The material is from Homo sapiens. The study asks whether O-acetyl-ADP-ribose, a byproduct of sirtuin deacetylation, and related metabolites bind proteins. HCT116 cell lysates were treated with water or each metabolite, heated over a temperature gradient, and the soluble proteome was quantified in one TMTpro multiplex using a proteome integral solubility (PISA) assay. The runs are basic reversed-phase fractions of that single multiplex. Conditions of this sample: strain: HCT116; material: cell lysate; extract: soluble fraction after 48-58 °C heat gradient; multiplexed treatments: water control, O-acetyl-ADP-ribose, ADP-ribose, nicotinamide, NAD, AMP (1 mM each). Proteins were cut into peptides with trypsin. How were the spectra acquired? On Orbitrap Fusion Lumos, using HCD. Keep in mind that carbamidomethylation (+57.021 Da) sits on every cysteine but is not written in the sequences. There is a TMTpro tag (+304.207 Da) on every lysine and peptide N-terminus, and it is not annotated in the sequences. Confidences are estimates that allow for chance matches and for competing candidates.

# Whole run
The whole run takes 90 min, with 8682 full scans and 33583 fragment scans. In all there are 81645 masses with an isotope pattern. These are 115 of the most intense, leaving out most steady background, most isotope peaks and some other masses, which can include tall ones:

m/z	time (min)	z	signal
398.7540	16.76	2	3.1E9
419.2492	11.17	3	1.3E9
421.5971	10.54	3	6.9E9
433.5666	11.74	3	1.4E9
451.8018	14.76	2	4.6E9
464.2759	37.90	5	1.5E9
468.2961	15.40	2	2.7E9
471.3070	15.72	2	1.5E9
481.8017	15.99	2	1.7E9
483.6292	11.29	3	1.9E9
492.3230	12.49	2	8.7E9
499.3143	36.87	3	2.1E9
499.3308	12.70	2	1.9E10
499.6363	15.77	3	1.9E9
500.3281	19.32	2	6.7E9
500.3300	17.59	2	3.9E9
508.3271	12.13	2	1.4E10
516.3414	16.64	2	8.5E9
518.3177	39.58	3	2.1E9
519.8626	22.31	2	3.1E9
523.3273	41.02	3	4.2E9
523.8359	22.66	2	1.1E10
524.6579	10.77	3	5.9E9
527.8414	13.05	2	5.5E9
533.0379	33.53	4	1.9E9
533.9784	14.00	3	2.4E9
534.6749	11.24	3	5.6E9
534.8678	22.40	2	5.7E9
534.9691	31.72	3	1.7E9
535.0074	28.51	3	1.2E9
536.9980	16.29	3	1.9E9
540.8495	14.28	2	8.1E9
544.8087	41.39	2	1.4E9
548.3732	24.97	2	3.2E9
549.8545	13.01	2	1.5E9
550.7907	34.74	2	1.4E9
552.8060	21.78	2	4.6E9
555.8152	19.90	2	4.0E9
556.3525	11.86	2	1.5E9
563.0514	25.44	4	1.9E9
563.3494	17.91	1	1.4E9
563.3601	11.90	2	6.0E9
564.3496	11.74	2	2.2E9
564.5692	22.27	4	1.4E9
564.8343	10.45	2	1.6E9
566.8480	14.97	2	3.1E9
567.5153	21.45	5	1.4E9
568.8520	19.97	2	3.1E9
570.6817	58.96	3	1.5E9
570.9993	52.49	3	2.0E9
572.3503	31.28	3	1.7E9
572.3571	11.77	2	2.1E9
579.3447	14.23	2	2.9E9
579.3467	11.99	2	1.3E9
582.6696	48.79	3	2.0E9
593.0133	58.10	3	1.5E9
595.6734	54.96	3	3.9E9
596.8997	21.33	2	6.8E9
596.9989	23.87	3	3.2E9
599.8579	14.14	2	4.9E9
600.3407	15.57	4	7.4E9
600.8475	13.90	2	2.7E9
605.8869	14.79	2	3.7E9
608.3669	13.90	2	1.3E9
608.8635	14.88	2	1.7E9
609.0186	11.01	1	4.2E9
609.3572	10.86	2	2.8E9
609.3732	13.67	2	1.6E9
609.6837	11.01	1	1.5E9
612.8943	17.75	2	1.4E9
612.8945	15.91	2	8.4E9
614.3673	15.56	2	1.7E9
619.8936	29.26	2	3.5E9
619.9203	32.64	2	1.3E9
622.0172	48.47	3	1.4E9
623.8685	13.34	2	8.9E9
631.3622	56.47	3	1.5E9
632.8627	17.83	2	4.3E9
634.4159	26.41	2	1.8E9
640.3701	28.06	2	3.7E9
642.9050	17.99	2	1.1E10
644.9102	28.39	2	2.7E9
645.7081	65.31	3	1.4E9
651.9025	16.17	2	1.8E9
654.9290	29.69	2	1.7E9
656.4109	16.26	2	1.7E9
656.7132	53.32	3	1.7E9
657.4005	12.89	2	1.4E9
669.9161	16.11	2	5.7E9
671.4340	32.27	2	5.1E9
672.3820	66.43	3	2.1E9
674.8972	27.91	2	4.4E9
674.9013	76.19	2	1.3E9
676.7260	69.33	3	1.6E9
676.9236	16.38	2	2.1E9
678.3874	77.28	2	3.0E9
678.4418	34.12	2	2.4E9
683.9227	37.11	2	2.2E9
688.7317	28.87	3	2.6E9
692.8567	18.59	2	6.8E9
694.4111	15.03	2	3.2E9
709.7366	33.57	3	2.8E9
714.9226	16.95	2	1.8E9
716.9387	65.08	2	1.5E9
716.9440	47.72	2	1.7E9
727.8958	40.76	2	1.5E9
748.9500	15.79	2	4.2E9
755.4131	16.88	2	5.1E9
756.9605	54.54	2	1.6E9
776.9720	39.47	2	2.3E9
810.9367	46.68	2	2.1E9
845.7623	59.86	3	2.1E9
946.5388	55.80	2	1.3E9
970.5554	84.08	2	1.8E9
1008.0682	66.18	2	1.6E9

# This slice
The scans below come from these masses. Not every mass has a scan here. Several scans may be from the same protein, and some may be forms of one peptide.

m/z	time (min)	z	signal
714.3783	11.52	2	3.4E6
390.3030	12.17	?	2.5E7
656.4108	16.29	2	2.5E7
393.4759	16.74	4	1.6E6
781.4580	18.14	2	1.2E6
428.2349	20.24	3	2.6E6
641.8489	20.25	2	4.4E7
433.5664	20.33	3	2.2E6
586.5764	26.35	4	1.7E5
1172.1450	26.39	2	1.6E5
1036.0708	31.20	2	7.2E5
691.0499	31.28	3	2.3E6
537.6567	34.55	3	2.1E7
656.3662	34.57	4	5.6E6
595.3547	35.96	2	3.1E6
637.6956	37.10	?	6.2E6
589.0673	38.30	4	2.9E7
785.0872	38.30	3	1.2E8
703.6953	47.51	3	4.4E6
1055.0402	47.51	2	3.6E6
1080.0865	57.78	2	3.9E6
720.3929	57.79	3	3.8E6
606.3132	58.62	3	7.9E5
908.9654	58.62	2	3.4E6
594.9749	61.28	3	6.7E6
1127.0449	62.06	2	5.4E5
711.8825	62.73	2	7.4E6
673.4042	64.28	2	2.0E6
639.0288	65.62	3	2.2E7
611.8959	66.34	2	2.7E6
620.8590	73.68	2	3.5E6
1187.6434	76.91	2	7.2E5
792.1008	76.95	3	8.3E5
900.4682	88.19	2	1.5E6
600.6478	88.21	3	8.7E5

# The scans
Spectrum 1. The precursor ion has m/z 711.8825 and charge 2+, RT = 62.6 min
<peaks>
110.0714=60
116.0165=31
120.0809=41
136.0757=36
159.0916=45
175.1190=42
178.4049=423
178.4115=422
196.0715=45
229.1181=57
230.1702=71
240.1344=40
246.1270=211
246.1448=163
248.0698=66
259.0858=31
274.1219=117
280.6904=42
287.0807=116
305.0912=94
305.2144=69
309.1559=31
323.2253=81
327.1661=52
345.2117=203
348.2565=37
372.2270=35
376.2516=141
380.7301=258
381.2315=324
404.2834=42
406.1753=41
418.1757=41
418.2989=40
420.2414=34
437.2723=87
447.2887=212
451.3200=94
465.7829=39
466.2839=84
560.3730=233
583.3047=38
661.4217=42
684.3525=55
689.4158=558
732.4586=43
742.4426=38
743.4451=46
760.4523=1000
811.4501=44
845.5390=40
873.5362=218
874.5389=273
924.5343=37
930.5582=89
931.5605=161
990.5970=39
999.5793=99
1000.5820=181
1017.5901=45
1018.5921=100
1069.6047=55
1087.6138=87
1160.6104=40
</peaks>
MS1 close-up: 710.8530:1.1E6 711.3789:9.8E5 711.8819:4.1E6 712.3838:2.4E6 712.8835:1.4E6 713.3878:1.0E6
Fragment matches:
ion	m/z
y2 +LN	246.1448
y3 +C	406.1753
b1 +A	376.2516
b2 +A	447.2887
b3 +L	560.3730
b4 +E	689.4158
b5 +A	760.4523
b6 +L	873.5362
b7 +G	930.5582
b8 +S	1017.5901
y2-NH3	229.1181
b5-H2O	742.4426
b8-H2O	999.5793
a1	348.2565
a4	661.4217
a5	732.4586
a6	845.5390
internal-GSC-H2O	287.0807
internal-GSC	305.0912
internal-LGSC	418.1757
intact tag	305.2144
Assignment: AALEALGSCLN
P(correct): 99%

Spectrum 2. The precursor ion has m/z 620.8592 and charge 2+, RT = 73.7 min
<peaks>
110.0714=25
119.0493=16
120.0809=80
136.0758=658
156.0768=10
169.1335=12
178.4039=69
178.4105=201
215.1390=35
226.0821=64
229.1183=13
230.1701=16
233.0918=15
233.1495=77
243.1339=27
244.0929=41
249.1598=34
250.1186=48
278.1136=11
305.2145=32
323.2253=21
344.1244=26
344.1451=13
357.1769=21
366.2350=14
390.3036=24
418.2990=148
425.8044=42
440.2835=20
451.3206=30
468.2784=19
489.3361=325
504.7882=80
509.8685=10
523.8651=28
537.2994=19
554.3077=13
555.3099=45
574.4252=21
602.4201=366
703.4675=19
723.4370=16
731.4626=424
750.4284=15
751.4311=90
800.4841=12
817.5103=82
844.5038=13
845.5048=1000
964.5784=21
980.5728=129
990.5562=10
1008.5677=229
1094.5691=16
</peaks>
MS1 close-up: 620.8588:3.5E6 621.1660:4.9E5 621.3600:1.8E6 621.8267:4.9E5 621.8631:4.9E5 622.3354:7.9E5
Fragment matches:
ion	m/z
y2 +IT	233.1495
b1 +L	418.2990
b2 +A	489.3361
b3 +L	602.4201
b4 +E	731.4626
b5 +N	845.5048
b6 +Y	1008.5677
y2-H2O	215.1390
b6-H2O	990.5562
a1	390.3036
a3	574.4252
a4	703.4675
a5	817.5103
a6	980.5728
internal-EN-H2O	226.0821
internal-LE	243.1339
internal-EN	244.0929
internal-NY-CO	250.1186
internal-NY	278.1136
internal-LEN	357.1769
imm(Y)	136.0758
intact tag	305.2145
Assignment: LALENYIT
P(correct): 99%

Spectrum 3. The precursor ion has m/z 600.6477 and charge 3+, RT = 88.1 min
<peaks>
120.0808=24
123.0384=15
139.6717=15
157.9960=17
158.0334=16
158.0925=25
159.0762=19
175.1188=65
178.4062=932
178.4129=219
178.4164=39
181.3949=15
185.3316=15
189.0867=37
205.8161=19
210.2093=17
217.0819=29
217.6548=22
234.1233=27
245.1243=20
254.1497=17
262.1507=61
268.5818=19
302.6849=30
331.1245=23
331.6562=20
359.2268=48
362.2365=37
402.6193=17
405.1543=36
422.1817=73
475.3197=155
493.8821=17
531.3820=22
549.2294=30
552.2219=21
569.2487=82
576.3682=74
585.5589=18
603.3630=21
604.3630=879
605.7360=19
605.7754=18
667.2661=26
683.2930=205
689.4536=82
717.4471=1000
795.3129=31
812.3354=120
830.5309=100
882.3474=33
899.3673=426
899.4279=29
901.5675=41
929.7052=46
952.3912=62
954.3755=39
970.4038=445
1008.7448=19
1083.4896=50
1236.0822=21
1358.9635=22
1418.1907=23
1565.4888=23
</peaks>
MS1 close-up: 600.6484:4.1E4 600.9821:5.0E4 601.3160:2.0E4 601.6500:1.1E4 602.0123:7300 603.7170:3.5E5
Fragment matches:
ion	m/z
y1 +R	175.1188
y2 +S	262.1507
y3 +C	422.1817
y4 +F	569.2487
y5 +N	683.2930
y6 +E	812.3354
y7 +S	899.3673
y8 +A	970.4038
y9 +I	1083.4896
b1 +G	362.2365
b2 +L	475.3197
b3 +E	604.3630
b4 +L	717.4471
b5 +I	830.5309
b6 +A	901.5675
y1-NH3	158.0925
y2-NH3	245.1243
y3-NH3	405.1543
y4-NH3	552.2219
y6-NH3	795.3129
y7-NH3	882.3474
y8-H2O	952.3912
a3	576.3682
a4	689.4536
internal-AS	159.0762
internal-SE-CO	189.0867
internal-SE	217.0819
internal-SEN	331.1245
imm(F)	120.0808
Assignment: GLELIASENFCSR
P(correct): 99%

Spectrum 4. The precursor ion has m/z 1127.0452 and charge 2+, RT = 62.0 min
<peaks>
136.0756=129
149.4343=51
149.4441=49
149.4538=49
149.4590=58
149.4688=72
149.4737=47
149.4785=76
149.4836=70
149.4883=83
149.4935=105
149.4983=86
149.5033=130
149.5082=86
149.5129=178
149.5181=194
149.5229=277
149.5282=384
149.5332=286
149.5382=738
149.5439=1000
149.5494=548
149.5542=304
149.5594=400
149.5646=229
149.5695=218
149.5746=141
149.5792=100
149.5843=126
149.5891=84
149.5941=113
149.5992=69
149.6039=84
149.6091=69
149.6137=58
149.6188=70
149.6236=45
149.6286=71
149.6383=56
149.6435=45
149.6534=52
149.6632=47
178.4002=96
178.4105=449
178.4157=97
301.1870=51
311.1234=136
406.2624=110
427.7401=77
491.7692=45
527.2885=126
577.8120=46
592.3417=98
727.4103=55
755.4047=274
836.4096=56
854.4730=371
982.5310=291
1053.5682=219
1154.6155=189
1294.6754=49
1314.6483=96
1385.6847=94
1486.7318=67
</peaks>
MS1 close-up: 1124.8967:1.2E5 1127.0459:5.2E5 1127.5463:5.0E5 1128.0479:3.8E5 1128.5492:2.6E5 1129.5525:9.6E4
Fragment matches:
ion	m/z
y2 +YE	311.1234
b1 +T	406.2624
b2 +W	592.3417
b3 +Y	755.4047
b4 +V	854.4730
b5 +Q	982.5310
b6 +A	1053.5682
b7 +T	1154.6155
b8 +C	1314.6483
b9 +A	1385.6847
b10 +T	1486.7318
a3	727.4103
imm(Y)	136.0756
Assignment: TWYVQATCATQGTGLYE
P(correct): 99%

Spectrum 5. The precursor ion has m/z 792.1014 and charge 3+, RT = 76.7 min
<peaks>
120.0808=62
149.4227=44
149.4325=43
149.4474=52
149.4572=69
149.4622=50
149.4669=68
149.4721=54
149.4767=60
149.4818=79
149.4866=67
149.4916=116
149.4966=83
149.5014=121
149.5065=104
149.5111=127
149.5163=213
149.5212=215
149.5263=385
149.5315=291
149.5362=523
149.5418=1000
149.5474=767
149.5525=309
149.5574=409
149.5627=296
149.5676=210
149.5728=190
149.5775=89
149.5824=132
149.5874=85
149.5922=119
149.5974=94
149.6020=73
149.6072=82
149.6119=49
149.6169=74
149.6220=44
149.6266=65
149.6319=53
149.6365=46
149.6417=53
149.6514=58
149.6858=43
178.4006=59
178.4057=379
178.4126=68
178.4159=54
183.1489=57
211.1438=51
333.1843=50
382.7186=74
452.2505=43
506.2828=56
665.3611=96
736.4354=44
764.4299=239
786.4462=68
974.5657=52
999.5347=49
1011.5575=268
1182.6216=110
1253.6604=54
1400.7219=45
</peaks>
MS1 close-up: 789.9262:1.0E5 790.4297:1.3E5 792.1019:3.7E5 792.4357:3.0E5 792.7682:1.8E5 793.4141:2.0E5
Fragment matches:
ion	m/z
y6	786.4462
y8 +PQ	1011.5575
y8++	506.2828
y10 +GN	1182.6216
y11 +A	1253.6604
y12 +F	1400.7219
b1 +M(+15.99)	452.2505
b3 +VN	665.3611
b4 +V	764.4299
b6 +PL	974.5657
a4	736.4354
imm(F)	120.0808
Assignment: M(+15.99)VNVPLFAGNPQLQEQLR
P(correct): 90%

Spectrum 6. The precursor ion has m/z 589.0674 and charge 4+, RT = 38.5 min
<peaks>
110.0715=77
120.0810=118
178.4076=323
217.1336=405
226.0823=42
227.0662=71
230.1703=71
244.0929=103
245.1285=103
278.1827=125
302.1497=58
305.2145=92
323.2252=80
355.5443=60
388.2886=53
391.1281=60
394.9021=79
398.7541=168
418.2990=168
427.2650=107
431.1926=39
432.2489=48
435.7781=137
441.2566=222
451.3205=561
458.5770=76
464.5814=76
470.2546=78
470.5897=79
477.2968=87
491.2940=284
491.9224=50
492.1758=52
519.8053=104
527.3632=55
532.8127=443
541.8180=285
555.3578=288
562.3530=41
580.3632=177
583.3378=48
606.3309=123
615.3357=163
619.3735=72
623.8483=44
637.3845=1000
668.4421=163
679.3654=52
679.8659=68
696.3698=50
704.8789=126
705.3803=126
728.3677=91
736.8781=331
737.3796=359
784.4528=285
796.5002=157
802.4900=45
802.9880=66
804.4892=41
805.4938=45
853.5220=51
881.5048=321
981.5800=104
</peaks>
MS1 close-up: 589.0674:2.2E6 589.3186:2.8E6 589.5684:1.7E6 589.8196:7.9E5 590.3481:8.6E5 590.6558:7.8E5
Fragment matches:
ion	m/z
y1 +K	451.3205
y2 +E	580.3632
y3 +G	637.3845
y4 +F	784.4528
y5 +P	881.5048
y5++	441.2566
b1 +L	418.2990
b2 +H	555.3578
b2++	278.1827
b3 +L	668.4421
b4 +Q	796.5002
b4++	398.7541
b5 +G	853.5220
b5++	427.2650
b6 +Q	981.5800
b6++	491.2940
b7++ +T	541.8180
b8++ +M(+15.99)	615.3357
b9++ +Q	679.3654
b10++ +D	736.8781
y2-H2O	562.3530
y3-H2O	619.3735
y5-H2O++	432.2489
b7-H2O++	532.8127
b8-H2O++	606.3309
b10-NH3++	728.3677
a2	527.3632
internal-PF-CO	217.1336
internal-QD	244.0929
internal-PF	245.1285
internal-PFG	302.1497
internal-M(+15.99)QD	391.1281
internal-PFGE	431.1926
internal-TM(+15.99)QD	492.1758
imm(H)	110.0715
imm(F)	120.0810
intact tag	305.2145
b9++ M+1	679.8659
b10++ M+1	737.3796
Assignment: LHLQGQTM(+15.99)QDPFGEK
P(correct): 99%

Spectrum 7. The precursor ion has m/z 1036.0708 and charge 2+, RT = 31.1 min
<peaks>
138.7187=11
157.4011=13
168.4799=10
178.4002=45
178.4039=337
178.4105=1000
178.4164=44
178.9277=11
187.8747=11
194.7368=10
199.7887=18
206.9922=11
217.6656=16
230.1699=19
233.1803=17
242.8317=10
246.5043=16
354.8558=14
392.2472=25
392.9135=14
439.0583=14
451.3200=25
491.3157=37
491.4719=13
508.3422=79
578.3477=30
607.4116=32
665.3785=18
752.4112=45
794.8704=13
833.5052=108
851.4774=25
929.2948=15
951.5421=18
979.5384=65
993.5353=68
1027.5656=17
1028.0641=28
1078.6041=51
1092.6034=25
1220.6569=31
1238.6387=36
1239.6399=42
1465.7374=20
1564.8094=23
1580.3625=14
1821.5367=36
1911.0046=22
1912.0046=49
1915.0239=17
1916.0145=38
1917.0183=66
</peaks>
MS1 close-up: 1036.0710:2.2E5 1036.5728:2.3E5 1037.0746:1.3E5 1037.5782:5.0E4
Fragment matches:
ion	m/z
y1 +K	451.3200
y2 +G	508.3422
y3 +V	607.4116
y5 +PE	833.5052
y6 +C	993.5353
y7 +V	1092.6034
y8 +Q	1220.6569
b1 +S	392.2472
b2 +V	491.3157
b3 +S	578.3477
b4 +S	665.3785
b5 +S	752.4112
b6 +V	851.4774
b7 +Q	979.5384
b8 +V	1078.6041
b9 +C	1238.6387
a7	951.5421
precursor-NH3++	1027.5656
precursor-NH3++ M+1	1028.0641
b9 M+1	1239.6399
Assignment: SVSSSVQVCPEVGK
P(correct): 99%

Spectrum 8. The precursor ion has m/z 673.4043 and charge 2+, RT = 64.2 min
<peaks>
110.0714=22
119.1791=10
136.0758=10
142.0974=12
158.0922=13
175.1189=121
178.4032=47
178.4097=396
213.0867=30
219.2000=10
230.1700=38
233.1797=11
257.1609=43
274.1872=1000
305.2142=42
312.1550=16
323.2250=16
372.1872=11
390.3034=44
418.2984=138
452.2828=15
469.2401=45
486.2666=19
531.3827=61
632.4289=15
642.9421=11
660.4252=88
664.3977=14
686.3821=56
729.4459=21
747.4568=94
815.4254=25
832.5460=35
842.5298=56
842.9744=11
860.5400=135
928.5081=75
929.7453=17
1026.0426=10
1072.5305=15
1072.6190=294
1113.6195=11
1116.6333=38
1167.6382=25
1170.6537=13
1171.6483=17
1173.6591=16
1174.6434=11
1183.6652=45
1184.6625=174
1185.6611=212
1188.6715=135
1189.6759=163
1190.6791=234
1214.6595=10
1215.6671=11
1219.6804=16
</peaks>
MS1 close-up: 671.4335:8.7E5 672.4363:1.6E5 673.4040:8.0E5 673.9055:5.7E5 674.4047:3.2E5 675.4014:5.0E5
Fragment matches:
ion	m/z
y1 +R	175.1189
y2 +V	274.1872
y4 +PD	486.2666
y6 +SL	686.3821
y7 +E	815.4254
y8 +L	928.5081
b1 +L	418.2984
b2 +L	531.3827
b3 +E	660.4252
b4 +S	747.4568
b5 +L	860.5400
b7 +PD	1072.6190
y1-NH3	158.0922
y2-NH3	257.1609
y3-NH3	372.1872
y4-NH3	469.2401
b4-H2O	729.4459
b5-H2O	842.5298
a1	390.3034
a3	632.4289
a5	832.5460
precursor-H2O++	664.3977
internal-PD	213.0867
internal-PDV	312.1550
intact tag	305.2142
Assignment: LLESLPDVR
P(correct): 99%

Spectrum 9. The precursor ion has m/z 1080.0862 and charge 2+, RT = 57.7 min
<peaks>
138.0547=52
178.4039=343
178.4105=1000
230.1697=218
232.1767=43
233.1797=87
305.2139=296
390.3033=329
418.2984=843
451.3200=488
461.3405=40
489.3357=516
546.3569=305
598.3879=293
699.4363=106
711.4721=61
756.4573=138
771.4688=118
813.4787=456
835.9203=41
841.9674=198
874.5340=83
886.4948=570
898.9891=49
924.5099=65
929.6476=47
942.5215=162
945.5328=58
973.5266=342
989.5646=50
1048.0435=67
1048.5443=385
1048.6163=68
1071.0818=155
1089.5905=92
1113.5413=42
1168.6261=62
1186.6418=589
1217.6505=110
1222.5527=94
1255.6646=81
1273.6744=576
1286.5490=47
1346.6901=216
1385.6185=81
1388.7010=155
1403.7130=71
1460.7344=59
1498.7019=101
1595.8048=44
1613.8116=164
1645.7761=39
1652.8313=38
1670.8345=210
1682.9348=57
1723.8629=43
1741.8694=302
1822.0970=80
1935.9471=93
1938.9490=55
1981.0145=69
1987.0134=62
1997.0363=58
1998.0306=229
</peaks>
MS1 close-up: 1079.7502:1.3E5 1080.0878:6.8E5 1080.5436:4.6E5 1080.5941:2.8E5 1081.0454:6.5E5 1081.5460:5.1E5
Fragment matches:
ion	m/z
y1 +K	451.3200
y2 +F	598.3879
y3 +T	699.4363
y4 +G	756.4573
y5 +G	813.4787
y6 +E	942.5215
y7 +F	1089.5905
y8 +P	1186.6418
y9 +S	1273.6744
y10 +D	1388.7010
y12 +PQ	1613.8116
y13 +G	1670.8345
y13++	835.9203
y14 +A	1741.8694
b1 +I	418.2984
b2 +A	489.3357
b3 +G	546.3569
b5 +PQ	771.4688
b6 +D	886.4948
b7 +S	973.5266
b9 +PF	1217.6505
b10 +E	1346.6901
b11 +G	1403.7130
b12 +G	1460.7344
y6-H2O	924.5099
y8-H2O	1168.6261
y9-H2O	1255.6646
y12-H2O	1595.8048
y13-H2O	1652.8313
y14-H2O	1723.8629
a1	390.3033
a2	461.3405
a7	945.5328
precursor-H2O++	1071.0818
intact tag	305.2139
Assignment: IAGPQDSPFEGGTFK
P(correct): 99%

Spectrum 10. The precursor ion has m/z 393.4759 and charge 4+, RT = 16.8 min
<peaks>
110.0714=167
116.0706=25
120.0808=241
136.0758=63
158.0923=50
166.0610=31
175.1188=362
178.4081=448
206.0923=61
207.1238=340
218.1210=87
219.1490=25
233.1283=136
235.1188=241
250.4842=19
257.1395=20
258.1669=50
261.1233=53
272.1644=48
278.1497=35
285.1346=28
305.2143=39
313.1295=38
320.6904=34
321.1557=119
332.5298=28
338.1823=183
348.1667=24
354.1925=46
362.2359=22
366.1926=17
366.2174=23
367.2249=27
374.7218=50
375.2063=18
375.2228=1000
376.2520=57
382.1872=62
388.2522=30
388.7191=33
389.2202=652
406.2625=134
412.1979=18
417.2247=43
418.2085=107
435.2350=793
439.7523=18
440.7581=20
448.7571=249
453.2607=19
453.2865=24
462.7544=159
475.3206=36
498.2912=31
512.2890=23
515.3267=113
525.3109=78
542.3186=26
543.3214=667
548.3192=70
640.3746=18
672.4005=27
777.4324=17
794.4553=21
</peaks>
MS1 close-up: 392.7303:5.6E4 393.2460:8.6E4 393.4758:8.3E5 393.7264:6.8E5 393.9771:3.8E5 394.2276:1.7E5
Fragment matches:
ion	m/z
y1 +R	175.1188
y2 +Y	338.1823
y3 +P	435.2350
y3++	218.1210
y4 +I	548.3192
y6 +FV	794.4553
b1 +T	406.2625
b2 +H	543.3214
b2++	272.1644
b3 +P	640.3746
b3++	320.6904
b4 +H	777.4324
b4++	389.2202
b5++ +F	462.7544
b6++ +V	512.2890
y1-NH3	158.0923
y2-NH3	321.1557
y3-H2O	417.2247
y3-NH3	418.2085
b2-H2O	525.3109
a2	515.3267
internal-HP-CO	207.1238
internal-PY-CO	233.1283
internal-HP	235.1188
internal-HF-CO	257.1395
internal-PY	261.1233
internal-HF	285.1346
internal-PHF	382.1872
imm(H)	110.0714
imm(F)	120.0808
imm(Y)	136.0758
intact tag	305.2143
Assignment: THPHFVIPYR
P(correct): 99%

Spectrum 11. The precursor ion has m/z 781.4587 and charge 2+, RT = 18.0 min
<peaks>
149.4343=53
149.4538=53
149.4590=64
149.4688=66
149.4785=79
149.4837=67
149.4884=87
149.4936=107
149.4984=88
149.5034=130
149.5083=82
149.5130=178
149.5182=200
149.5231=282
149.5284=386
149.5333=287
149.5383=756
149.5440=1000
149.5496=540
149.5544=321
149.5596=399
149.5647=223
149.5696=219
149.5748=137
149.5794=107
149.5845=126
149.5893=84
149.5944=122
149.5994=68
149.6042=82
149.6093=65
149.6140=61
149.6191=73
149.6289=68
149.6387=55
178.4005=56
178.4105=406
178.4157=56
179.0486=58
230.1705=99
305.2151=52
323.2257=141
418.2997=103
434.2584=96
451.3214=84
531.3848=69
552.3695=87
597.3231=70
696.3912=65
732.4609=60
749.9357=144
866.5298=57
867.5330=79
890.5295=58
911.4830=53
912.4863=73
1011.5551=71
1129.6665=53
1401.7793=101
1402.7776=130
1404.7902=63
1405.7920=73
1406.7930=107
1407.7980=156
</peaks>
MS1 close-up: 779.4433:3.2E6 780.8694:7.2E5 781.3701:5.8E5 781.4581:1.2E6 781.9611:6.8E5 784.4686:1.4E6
Fragment matches:
ion	m/z
y1 +K	451.3214
y2 +T	552.3695
y5 +SQV	866.5298
b1 +E	434.2584
b2 +Y	597.3231
b3 +V	696.3912
b5 +SQ	911.4830
intact tag	305.2151
Assignment: EYVSQVTK
P(correct): 90%

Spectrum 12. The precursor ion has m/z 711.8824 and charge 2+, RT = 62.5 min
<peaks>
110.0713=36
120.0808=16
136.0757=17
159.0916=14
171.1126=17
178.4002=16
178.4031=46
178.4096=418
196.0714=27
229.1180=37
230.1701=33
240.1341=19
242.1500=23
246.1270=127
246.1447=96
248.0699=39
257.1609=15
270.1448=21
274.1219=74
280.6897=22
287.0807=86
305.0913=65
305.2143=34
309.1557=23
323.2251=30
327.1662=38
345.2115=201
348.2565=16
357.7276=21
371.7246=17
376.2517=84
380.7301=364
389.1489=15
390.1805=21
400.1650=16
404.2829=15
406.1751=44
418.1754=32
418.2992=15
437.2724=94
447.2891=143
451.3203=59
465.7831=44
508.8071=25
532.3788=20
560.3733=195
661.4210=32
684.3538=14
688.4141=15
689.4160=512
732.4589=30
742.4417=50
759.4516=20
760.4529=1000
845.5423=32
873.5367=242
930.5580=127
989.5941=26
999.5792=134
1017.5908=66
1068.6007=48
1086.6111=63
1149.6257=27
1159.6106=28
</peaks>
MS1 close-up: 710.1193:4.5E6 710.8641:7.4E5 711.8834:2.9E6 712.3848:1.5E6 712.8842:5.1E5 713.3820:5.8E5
Same precursor as scan 1 and at about the same time. The peaks in common include scan 1's b3, b4, b5, b6, b7, b8, y2 and y3.
Fragment matches:
ion	m/z
y2 +LN	246.1447
y3 +C	406.1751
b1 +A	376.2517
b2 +A	447.2891
b3 +L	560.3733
b4 +E	689.4160
b5 +A	760.4529
b6 +L	873.5367
b7 +G	930.5580
b8 +S	1017.5908
y2-NH3	229.1180
y3-NH3	389.1489
b5-H2O	742.4417
b8-H2O	999.5792
b9-H2O	1159.6106
a1	348.2565
a3	532.3788
a4	661.4210
a5	732.4589
a6	845.5423
a8	989.5941
internal-LG	171.1126
internal-ALG	242.1500
internal-CL-CO	246.1270
internal-SC	248.0699
internal-CL	274.1219
internal-GSC-H2O	287.0807
internal-GSC	305.0913
internal-LGSC	418.1754
intact tag	305.2143
Assignment: AALEALGSCLN
P(correct): 99%

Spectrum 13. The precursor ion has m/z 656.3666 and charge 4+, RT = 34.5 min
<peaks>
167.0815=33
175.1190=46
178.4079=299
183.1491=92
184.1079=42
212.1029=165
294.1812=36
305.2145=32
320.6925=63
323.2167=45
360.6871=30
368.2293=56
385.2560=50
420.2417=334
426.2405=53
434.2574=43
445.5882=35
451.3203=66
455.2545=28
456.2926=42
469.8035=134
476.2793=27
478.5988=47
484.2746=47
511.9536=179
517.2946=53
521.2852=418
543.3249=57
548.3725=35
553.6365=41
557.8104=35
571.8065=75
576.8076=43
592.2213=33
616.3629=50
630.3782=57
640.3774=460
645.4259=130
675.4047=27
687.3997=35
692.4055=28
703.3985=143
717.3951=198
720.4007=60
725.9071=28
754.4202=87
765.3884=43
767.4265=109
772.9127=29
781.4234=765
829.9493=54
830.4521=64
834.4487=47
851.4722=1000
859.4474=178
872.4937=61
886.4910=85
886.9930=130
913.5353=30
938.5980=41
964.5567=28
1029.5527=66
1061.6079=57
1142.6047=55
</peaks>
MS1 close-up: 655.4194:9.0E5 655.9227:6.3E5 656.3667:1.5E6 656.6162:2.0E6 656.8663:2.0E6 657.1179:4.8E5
Fragment matches:
ion	m/z
y1 +R	175.1190
y3 +PL	385.2560
y4 +A	456.2926
y5 +S	543.3249
y6 +P	640.3774
y6++	320.6925
y7 +N	754.4202
y8 +P	851.4722
y8++	426.2405
y9 +L	964.5567
y10 +P	1061.6079
y13++ +LAQ	687.3997
b1 +D	420.2417
b2 +P	517.2946
b3 +V	616.3629
b5 +QD	859.4474
b7++ +HR	576.8076
b10++ +PLA	717.3951
b10+++	478.5988
b11++ +Q	781.4234
b11+++	521.2852
b12++ +P	829.9493
b12+++	553.6365
b13++ +L	886.4910
y3-NH3	368.2293
y8-NH3	834.4487
b11-NH3++	772.9127
internal-PN-CO	184.1079
internal-PN	212.1029
intact tag	305.2145
b12++ M+1	830.4521
b13++ M+1	886.9930
Assignment: DPVQDHRPLAQPLPNPSAPLR
P(correct): 99%

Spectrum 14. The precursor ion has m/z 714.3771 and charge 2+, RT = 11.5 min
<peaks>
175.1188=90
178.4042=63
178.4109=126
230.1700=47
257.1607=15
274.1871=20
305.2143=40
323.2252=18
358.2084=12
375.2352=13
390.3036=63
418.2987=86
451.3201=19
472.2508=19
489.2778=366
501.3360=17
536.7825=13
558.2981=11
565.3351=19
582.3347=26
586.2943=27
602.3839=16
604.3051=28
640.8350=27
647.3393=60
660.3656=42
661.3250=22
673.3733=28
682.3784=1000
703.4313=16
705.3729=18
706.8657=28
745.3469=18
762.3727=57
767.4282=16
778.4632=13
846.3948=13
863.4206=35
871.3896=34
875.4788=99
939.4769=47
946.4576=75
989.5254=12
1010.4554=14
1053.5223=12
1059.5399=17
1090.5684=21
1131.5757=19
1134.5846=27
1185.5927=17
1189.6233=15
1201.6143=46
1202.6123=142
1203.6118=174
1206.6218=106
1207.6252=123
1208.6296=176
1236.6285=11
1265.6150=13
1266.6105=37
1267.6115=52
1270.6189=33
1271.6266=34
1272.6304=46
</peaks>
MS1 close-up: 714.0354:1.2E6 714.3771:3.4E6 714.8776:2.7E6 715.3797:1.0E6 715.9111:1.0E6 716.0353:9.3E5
Fragment matches:
ion	m/z
y1 +R	175.1188
y2 +V	274.1871
y3 +T	375.2352
y4 +N	489.2778
y5 +N(+0.98)	604.3051
y6 +G	661.3250
y7 +T	762.3727
y8 +T	863.4206
y9 +M(+15.99)	1010.4554
b1 +L	418.2987
b2 +M(+15.99)	565.3351
b4 +TT	767.4282
b6 +GN(+0.98)	939.4769
b7 +N	1053.5223
y2-NH3	257.1607
y3-NH3	358.2084
y4-NH3	472.2508
y5-H2O	586.2943
y7-NH3	745.3469
y8-NH3	846.3948
y9-CH4SO	946.4576
b2-CH4SO	501.3360
b3-CH4SO	602.3839
b4-CH4SO	703.4313
b6-CH4SO	875.4788
b7-CH4SO	989.5254
b8-CH4SO	1090.5684
a1	390.3036
precursor-CH4SO++	682.3784
precursor-H2O++	705.3729
intact tag	305.2143
Assignment: LM(+15.99)TTGN(+0.98)NTVR
P(correct): 99%

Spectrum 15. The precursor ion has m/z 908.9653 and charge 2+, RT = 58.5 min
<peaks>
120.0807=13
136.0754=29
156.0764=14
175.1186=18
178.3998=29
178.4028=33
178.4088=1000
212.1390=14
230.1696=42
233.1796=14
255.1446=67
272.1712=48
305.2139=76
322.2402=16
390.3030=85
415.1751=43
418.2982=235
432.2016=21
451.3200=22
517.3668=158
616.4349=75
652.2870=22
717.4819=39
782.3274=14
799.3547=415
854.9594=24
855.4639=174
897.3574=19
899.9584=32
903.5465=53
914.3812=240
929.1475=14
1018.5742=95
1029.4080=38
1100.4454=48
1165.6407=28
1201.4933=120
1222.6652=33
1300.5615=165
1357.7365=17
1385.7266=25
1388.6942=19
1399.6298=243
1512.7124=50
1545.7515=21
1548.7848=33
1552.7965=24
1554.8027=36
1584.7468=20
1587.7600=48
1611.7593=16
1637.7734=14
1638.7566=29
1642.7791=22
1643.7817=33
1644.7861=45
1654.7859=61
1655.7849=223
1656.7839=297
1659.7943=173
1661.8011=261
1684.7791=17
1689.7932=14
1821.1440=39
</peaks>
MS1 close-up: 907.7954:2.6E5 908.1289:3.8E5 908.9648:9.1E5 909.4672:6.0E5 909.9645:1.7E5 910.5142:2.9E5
Fragment matches:
ion	m/z
y1 +R	175.1186
y2 +P	272.1712
y3 +C	432.2016
y5 +GY	652.2870
y6 +F	799.3547
y7 +D	914.3812
y8 +D	1029.4080
y9 +A	1100.4454
y10 +T	1201.4933
y11 +V	1300.5615
y12 +V	1399.6298
b1 +L	418.2982
b2 +V	517.3668
b3 +V	616.4349
b4 +T	717.4819
b6 +AD	903.5465
b7 +D	1018.5742
b8 +F	1165.6407
b9 +G	1222.6652
b10 +Y	1385.7266
b11 +C	1545.7515
y2-NH3	255.1446
y3-NH3	415.1751
y6-NH3	782.3274
y7-NH3	897.3574
a1	390.3030
a10	1357.7365
precursor-H2O++	899.9584
imm(F)	120.0807
imm(Y)	136.0754
intact tag	305.2139
Assignment: LVVTADDFGYCPR
P(correct): 99%

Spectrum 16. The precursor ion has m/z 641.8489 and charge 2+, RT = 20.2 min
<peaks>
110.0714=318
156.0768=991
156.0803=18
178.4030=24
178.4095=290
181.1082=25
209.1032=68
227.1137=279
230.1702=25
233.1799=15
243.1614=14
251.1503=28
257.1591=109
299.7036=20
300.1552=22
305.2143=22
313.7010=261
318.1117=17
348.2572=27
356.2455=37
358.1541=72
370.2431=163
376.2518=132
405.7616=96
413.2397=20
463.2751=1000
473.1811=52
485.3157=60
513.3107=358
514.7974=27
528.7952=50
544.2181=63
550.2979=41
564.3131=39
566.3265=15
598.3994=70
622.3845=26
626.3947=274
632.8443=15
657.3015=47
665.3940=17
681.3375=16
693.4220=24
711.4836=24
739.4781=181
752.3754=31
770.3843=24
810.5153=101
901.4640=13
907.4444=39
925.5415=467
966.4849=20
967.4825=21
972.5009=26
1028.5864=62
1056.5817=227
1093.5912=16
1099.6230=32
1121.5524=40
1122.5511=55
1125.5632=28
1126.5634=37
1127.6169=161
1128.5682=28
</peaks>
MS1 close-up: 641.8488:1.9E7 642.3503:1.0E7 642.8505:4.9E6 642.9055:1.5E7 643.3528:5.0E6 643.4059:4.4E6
Fragment matches:
ion	m/z
y1 +H	156.0768
y2 +A	227.1137
y3 +M	358.1541
y4 +D	473.1811
y5 +A	544.2181
y6 +L	657.3015
y7 +L	770.3843
y8 +H	907.4444
b1 +A	376.2518
b2 +H	513.3107
b3 +L	626.3947
b4 +L	739.4781
b4++	370.2431
b5 +A	810.5153
b5++	405.7616
b6 +D	925.5415
b6++	463.2751
b7 +M	1056.5817
b7++	528.7952
b8 +A	1127.6169
b8++	564.3131
y2-H2O	209.1032
y7-H2O	752.3754
a1	348.2572
a2	485.3157
a3	598.3994
a4	711.4836
a7	1028.5864
a8	1099.6230
precursor-H2O++	632.8443
internal-HL	251.1503
internal-LAD	300.1552
internal-ADM	318.1117
internal-LLAD	413.2397
imm(H)	110.0714
intact tag	305.2143
Assignment: AHLLADMAH
P(correct): 99%

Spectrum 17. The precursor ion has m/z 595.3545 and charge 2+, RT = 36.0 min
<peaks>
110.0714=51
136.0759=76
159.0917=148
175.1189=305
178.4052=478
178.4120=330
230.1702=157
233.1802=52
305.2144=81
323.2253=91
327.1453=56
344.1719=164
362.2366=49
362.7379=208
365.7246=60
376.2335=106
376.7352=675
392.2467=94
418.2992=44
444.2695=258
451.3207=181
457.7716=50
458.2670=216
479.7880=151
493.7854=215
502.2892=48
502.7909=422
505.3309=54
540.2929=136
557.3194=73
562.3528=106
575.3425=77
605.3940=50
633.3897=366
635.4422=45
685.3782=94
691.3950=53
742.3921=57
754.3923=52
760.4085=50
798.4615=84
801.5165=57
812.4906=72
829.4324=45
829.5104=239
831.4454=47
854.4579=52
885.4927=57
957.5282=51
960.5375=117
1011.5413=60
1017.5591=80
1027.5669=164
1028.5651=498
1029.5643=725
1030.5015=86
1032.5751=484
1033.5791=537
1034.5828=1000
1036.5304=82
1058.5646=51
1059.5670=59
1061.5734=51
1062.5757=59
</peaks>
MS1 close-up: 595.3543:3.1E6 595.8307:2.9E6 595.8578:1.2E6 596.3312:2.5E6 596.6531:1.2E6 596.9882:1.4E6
Fragment matches:
ion	m/z
y1 +R	175.1189
y4 +PVW	557.3194
y6 +GA	685.3782
y7 +L	798.4615
b1 +S	392.2467
b2 +L	505.3309
b3 +G	562.3528
b4 +A	633.3897
b6 +PV	829.5104
y2-NH3	344.1719
y4-NH3	540.2929
a4	605.3940
a6	801.5165
imm(W)	159.0917
intact tag	305.2144
Assignment: SLGAPVWR
P(correct): 99%

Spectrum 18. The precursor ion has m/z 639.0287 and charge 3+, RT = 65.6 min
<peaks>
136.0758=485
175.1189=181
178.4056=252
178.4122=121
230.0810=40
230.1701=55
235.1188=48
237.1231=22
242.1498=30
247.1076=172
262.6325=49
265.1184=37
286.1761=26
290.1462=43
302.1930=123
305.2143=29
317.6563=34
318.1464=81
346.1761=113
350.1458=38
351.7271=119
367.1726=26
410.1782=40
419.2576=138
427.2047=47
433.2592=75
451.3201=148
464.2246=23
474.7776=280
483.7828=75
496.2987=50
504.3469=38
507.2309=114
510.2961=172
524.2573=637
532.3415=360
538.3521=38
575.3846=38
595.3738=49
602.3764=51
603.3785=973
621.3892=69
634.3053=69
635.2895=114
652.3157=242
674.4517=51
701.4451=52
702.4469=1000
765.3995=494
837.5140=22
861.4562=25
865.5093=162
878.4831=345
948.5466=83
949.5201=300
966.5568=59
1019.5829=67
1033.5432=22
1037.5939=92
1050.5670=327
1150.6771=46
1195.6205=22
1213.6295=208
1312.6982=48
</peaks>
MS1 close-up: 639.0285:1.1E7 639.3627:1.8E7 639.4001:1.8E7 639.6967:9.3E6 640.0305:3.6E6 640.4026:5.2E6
Fragment matches:
ion	m/z
y1 +R	175.1189
y2 +D	290.1462
y3 +H	427.2047
y4 +P	524.2573
y4++	262.6325
y5 +Q	652.3157
y6 +L	765.3995
y7 +L	878.4831
y8 +A	949.5201
y9 +T	1050.5670
y10 +Y	1213.6295
y11 +V	1312.6982
b1 +N	419.2576
b2 +L	532.3415
b3 +A	603.3785
b4 +V	702.4469
b5 +Y	865.5093
b6 +T	966.5568
b7 +A	1037.5939
b8 +L	1150.6771
y3-NH3	410.1782
y4-NH3	507.2309
y5-H2O	634.3053
y5-NH3	635.2895
y5-H2O++	317.6563
y5-NH3++	318.1464
y7-NH3	861.4562
y9-NH3	1033.5432
y10-H2O	1195.6205
b6-H2O	948.5466
b7-H2O	1019.5829
a2	504.3469
a3	575.3846
a4	674.4517
a5	837.5140
internal-PH	235.1188
internal-YT-CO	237.1231
internal-LQ	242.1498
internal-YT-H2O	247.1076
internal-YT	265.1184
internal-TAL	286.1761
internal-PHD	350.1458
imm(Y)	136.0758
intact tag	305.2143
Assignment: NLAVYTALLQPHDR
P(correct): 99%

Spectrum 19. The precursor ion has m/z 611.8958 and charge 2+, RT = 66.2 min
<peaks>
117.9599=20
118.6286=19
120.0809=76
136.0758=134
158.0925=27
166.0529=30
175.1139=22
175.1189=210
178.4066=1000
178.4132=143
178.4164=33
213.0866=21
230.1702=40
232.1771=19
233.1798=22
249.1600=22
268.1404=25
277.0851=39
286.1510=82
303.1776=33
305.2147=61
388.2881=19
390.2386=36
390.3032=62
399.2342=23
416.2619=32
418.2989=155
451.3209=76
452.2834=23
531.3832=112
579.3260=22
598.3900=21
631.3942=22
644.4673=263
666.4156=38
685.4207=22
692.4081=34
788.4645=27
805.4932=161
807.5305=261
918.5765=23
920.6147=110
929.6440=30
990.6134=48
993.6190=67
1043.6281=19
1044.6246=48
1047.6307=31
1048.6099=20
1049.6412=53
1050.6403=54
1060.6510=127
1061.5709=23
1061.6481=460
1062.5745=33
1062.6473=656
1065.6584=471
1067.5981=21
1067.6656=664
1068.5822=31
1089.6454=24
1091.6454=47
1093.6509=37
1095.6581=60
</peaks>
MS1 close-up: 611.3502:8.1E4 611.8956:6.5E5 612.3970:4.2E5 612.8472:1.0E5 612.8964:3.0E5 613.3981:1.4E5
Fragment matches:
ion	m/z
y1 +R	175.1189
y2 +Q	303.1776
y3 +I	416.2619
y4 +Y	579.3260
y5 +L	692.4081
y6 +L	805.4932
b1 +I	418.2989
b2 +L	531.3832
b3 +L	644.4673
b4 +Y	807.5305
b5 +I	920.6147
y1-NH3	158.0925
y2-NH3	286.1510
y3-NH3	399.2342
y6-NH3	788.4645
a1	390.3032
internal-LLY	390.2386
imm(Y)	136.0758
intact tag	305.2147
Assignment: ILLYIQR
P(correct): 99%

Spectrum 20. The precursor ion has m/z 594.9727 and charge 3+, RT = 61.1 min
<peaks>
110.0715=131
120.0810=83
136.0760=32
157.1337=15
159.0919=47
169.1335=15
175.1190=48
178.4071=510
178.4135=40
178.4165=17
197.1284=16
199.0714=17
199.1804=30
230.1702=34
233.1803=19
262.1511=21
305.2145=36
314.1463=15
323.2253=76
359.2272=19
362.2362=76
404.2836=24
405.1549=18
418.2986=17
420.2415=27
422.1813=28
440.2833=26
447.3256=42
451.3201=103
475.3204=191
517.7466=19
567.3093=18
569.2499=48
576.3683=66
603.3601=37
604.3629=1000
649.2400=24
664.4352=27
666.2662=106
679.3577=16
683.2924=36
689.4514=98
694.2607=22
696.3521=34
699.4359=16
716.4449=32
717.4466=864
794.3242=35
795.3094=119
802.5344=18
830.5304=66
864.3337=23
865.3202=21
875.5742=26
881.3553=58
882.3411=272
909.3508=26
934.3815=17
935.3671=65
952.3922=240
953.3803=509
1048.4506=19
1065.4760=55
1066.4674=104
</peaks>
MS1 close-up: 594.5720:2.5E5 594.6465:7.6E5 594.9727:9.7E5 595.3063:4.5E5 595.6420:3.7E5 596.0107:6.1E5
Against scan 3, the neutral mass is about 17.02 Da lighter. Recurring here: that scan's b2, b3, b4, b5, y1, y2, y3 and y4. Moved by the same mass: that scan's y5 to 666.2662, y6 to 795.3094, y7 to 882.3411, y8 to 953.3803, y9 to 1066.4674.
Fragment matches:
ion	m/z
y1 +R	175.1190
y2 +S	262.1511
y3 +C	422.1813
y4 +F	569.2499
y5 +N(-17.03)	666.2662
y6 +E	795.3094
y7 +S	882.3411
y8 +A	953.3803
y9 +I	1066.4674
b1 +G	362.2362
b2 +L	475.3204
b3 +E	604.3629
b4 +L	717.4466
b5 +I	830.5304
y3-NH3	405.1549
y5-NH3	649.2400
y7-H2O	864.3337
y7-NH3	865.3202
y8-H2O	935.3671
y9-H2O	1048.4506
b4-H2O	699.4359
a2	447.3256
a3	576.3683
a4	689.4514
a5	802.5344
imm(F)	120.0810
intact tag	305.2145
Assignment: GLELIASEN(-17.03)FCSR
P(correct): 70%

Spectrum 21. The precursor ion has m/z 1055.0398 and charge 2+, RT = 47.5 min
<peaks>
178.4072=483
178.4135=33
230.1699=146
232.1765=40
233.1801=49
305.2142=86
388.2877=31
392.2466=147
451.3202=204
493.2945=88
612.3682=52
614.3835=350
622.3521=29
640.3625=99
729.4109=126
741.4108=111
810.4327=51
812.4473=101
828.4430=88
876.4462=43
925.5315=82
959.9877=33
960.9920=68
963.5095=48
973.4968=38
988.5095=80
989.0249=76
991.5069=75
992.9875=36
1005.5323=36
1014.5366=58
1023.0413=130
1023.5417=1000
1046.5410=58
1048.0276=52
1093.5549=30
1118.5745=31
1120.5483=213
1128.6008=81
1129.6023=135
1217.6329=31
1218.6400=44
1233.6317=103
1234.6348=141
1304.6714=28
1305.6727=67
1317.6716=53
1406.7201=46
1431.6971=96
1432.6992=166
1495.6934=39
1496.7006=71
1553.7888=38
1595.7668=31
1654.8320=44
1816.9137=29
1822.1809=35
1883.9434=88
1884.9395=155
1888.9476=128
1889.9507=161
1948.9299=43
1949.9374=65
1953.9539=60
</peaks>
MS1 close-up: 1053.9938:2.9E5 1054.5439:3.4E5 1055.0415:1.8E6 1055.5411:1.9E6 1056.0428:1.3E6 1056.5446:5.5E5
Fragment matches:
ion	m/z
y1 +K	451.3202
y2 +Y	614.3835
y3 +D	729.4109
y4 +M(+15.99)	876.4462
y6 +EL	1118.5745
b1 +S	392.2466
b2 +T	493.2945
b3 +F	640.3625
b4 +T	741.4108
b5 +S	828.4430
b6 +Y	991.5069
b7 +E	1120.5483
b8 +L	1233.6317
b10 +M(+15.99)D	1495.6934
y4-CH4SO	812.4473
y5-CH4SO	925.5315
y7-CH4SO	1217.6329
y8-CH4SO	1304.6714
b3-H2O	622.3521
b5-H2O	810.4327
b6-H2O	973.4968
b10-CH4SO	1431.6971
a3	612.3682
a6	963.5095
precursor-CH4SO++	1023.0413
intact tag	305.2142
y7-CH4SO M+1	1218.6400
b8 M+1	1234.6348
b10-CH4SO M+1	1432.6992
b10 M+1	1496.7006
Assignment: STFTSYELM(+15.99)DYK
P(correct): 99%

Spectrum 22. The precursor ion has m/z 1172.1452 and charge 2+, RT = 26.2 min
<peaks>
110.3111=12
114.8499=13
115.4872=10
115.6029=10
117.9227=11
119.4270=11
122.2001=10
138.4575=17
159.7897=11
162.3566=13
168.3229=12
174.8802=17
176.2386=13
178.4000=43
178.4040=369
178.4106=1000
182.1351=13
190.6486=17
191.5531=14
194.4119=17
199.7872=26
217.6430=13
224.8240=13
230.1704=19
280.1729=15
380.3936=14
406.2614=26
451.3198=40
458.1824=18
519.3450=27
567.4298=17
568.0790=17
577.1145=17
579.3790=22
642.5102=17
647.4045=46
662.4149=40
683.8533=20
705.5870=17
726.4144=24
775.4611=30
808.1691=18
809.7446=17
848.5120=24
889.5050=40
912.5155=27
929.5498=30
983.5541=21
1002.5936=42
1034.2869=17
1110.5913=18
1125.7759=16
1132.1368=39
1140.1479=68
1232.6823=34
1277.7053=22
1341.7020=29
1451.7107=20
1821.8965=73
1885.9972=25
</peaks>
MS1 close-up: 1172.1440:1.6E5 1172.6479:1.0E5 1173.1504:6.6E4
Fragment matches:
ion	m/z
y1 +K	451.3198
y2 +Q	579.3790
y3 +M(+15.99)	726.4144
y5 +SV	912.5155
y6 +A	983.5541
y9 +TEQ	1341.7020
b1 +T	406.2614
b2 +I	519.3450
b3 +Q	647.4045
b4 +Q	775.4611
b5 +N	889.5050
b6 +I	1002.5936
b8 +TE	1232.6823
y3-CH4SO	662.4149
y5-CH4SO	848.5120
y9-CH4SO	1277.7053
precursor-CH4SO++	1140.1479
Assignment: TIQQNITEQASVM(+15.99)QK
P(correct): 99%

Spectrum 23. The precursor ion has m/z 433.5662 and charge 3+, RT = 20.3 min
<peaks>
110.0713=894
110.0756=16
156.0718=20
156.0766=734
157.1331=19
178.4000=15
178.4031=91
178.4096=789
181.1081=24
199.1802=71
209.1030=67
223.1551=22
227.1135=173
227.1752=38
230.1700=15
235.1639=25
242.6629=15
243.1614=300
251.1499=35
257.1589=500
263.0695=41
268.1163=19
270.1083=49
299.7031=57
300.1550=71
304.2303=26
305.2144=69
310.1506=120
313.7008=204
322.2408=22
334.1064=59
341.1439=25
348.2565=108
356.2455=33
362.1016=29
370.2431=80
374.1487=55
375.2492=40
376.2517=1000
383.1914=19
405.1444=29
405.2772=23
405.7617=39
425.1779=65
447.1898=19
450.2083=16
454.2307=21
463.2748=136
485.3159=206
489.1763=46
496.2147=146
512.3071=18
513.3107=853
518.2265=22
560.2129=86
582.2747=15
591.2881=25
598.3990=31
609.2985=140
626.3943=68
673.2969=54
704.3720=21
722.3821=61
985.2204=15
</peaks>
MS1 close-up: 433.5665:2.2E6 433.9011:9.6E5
Compared with scan 16, the neutral mass is about 15.99 Da heavier. The peaks in common include that scan's b1, b2, b3, b4++, b5++, b6++, y1 and y2. Shifted by that mass: scan 16's y3 to 374.1487, y4 to 489.1763, y5 to 560.2129, y6 to 673.2969.
Fragment matches:
ion	m/z
y1 +H	156.0766
y2 +A	227.1135
y3 +M(+15.99)	374.1487
y4 +D	489.1763
y5 +A	560.2129
y6 +L	673.2969
b1 +A	376.2517
b2 +H	513.3107
b2++	257.1589
b3 +L	626.3943
b3++	313.7008
b4++ +L	370.2431
b5++ +A	405.7617
b6++ +D	463.2748
y2-H2O	209.1030
y3-CH4SO	310.1506
y4-CH4SO	425.1779
y5-CH4SO	496.2147
y6-CH4SO	609.2985
y7-CH4SO	722.3821
a1	348.2565
a2	485.3159
a3	598.3990
internal-LL-CO	199.1802
internal-HL-CO	223.1551
internal-LL	227.1752
internal-HL	251.1499
internal-DM(+15.99)	263.0695
internal-LAD	300.1550
internal-ADM(+15.99)	334.1064
internal-ADM(+15.99)A	405.1444
internal-LADM(+15.99)	447.1898
imm(H)	110.0713
intact tag	305.2144
Assignment: AHLLADM(+15.99)AH
P(correct): 99%

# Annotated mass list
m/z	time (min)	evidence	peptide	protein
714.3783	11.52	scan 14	LM(+15.99)TTGN(+0.98)NTVR	UBE2Z
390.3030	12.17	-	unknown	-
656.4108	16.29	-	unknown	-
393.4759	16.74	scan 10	THPHFVIPYR	APP
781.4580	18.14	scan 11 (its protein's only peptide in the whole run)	EYVSQVTK	USP38 (rests on one peptide)
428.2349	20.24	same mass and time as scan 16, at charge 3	AHLLADMAH	SHMT2
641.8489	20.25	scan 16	AHLLADMAH	SHMT2
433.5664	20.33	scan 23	AHLLADM(+15.99)AH	SHMT2
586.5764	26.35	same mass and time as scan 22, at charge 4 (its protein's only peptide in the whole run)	TIQQNITEQASVM(+15.99)QK	VCPIP1 (rests on one peptide)
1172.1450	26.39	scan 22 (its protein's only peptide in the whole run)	TIQQNITEQASVM(+15.99)QK	VCPIP1 (rests on one peptide)
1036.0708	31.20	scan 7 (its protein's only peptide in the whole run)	SVSSSVQVCPEVGK	RPAP2 (rests on one peptide)
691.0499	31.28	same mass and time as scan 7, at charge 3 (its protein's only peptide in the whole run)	SVSSSVQVCPEVGK	RPAP2 (rests on one peptide)
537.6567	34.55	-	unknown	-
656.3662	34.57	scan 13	DPVQDHRPLAQPLPNPSAPLR	KATNB1
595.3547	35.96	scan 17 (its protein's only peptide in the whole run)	SLGAPVWR	RAB11FIP1 (rests on one peptide)
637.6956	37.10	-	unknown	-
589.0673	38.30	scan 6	LHLQGQTM(+15.99)QDPFGEK	UBE2Z
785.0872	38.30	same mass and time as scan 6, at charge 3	LHLQGQTM(+15.99)QDPFGEK	UBE2Z
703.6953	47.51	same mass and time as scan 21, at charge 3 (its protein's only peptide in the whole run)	STFTSYELM(+15.99)DYK	PSMD6 (rests on one peptide)
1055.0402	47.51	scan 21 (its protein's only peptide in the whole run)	STFTSYELM(+15.99)DYK	PSMD6 (rests on one peptide)
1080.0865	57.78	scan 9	IAGPQDSPFEGGTFK	UBE2N
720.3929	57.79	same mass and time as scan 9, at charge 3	IAGPQDSPFEGGTFK	UBE2N
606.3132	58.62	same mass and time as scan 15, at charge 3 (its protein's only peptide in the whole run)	LVVTADDFGYCPR	YDJC (rests on one peptide)
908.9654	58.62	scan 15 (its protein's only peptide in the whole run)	LVVTADDFGYCPR	YDJC (rests on one peptide)
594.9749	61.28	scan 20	GLELIASEN(-17.03)FCSR (uncertain)	SHMT2, if the peptide is right
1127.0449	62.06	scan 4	TWYVQATCATQGTGLYE	ARF4
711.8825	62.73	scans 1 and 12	AALEALGSCLN	SHMT2
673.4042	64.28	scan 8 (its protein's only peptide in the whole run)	LLESLPDVR	MERTK (rests on one peptide)
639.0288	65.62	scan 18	NLAVYTALLQPHDR	SHMT2
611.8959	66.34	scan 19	ILLYIQR	EIF3L
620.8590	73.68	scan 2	LALENYIT	APP
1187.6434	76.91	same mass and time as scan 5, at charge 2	M(+15.99)VNVPLFAGNPQLQEQLR	UBQLN4
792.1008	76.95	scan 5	M(+15.99)VNVPLFAGNPQLQEQLR	UBQLN4
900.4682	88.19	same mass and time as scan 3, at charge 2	GLELIASENFCSR	SHMT2
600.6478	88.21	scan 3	GLELIASENFCSR	SHMT2

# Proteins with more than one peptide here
- Scans 1, 3, 12, 16, 18 and 23: 4 peptides of Serine hydroxymethyltransferase, mitochondrial (SHMT2, P34897). These scans cover residues 70-93, 147-160 and 246-254 of its 504 residues. Scan 20 may belong here too.
- Scans 2 and 10: 2 peptides of Amyloid-beta precursor protein (APP, P05067). These scans cover residues 107-116 and 471-478 of its 770 residues.
- Scans 6 and 14: 2 peptides of Ubiquitin-conjugating enzyme E2 Z (UBE2Z, Q9H832). These scans cover residues 167-176 and 290-304 of its 354 residues.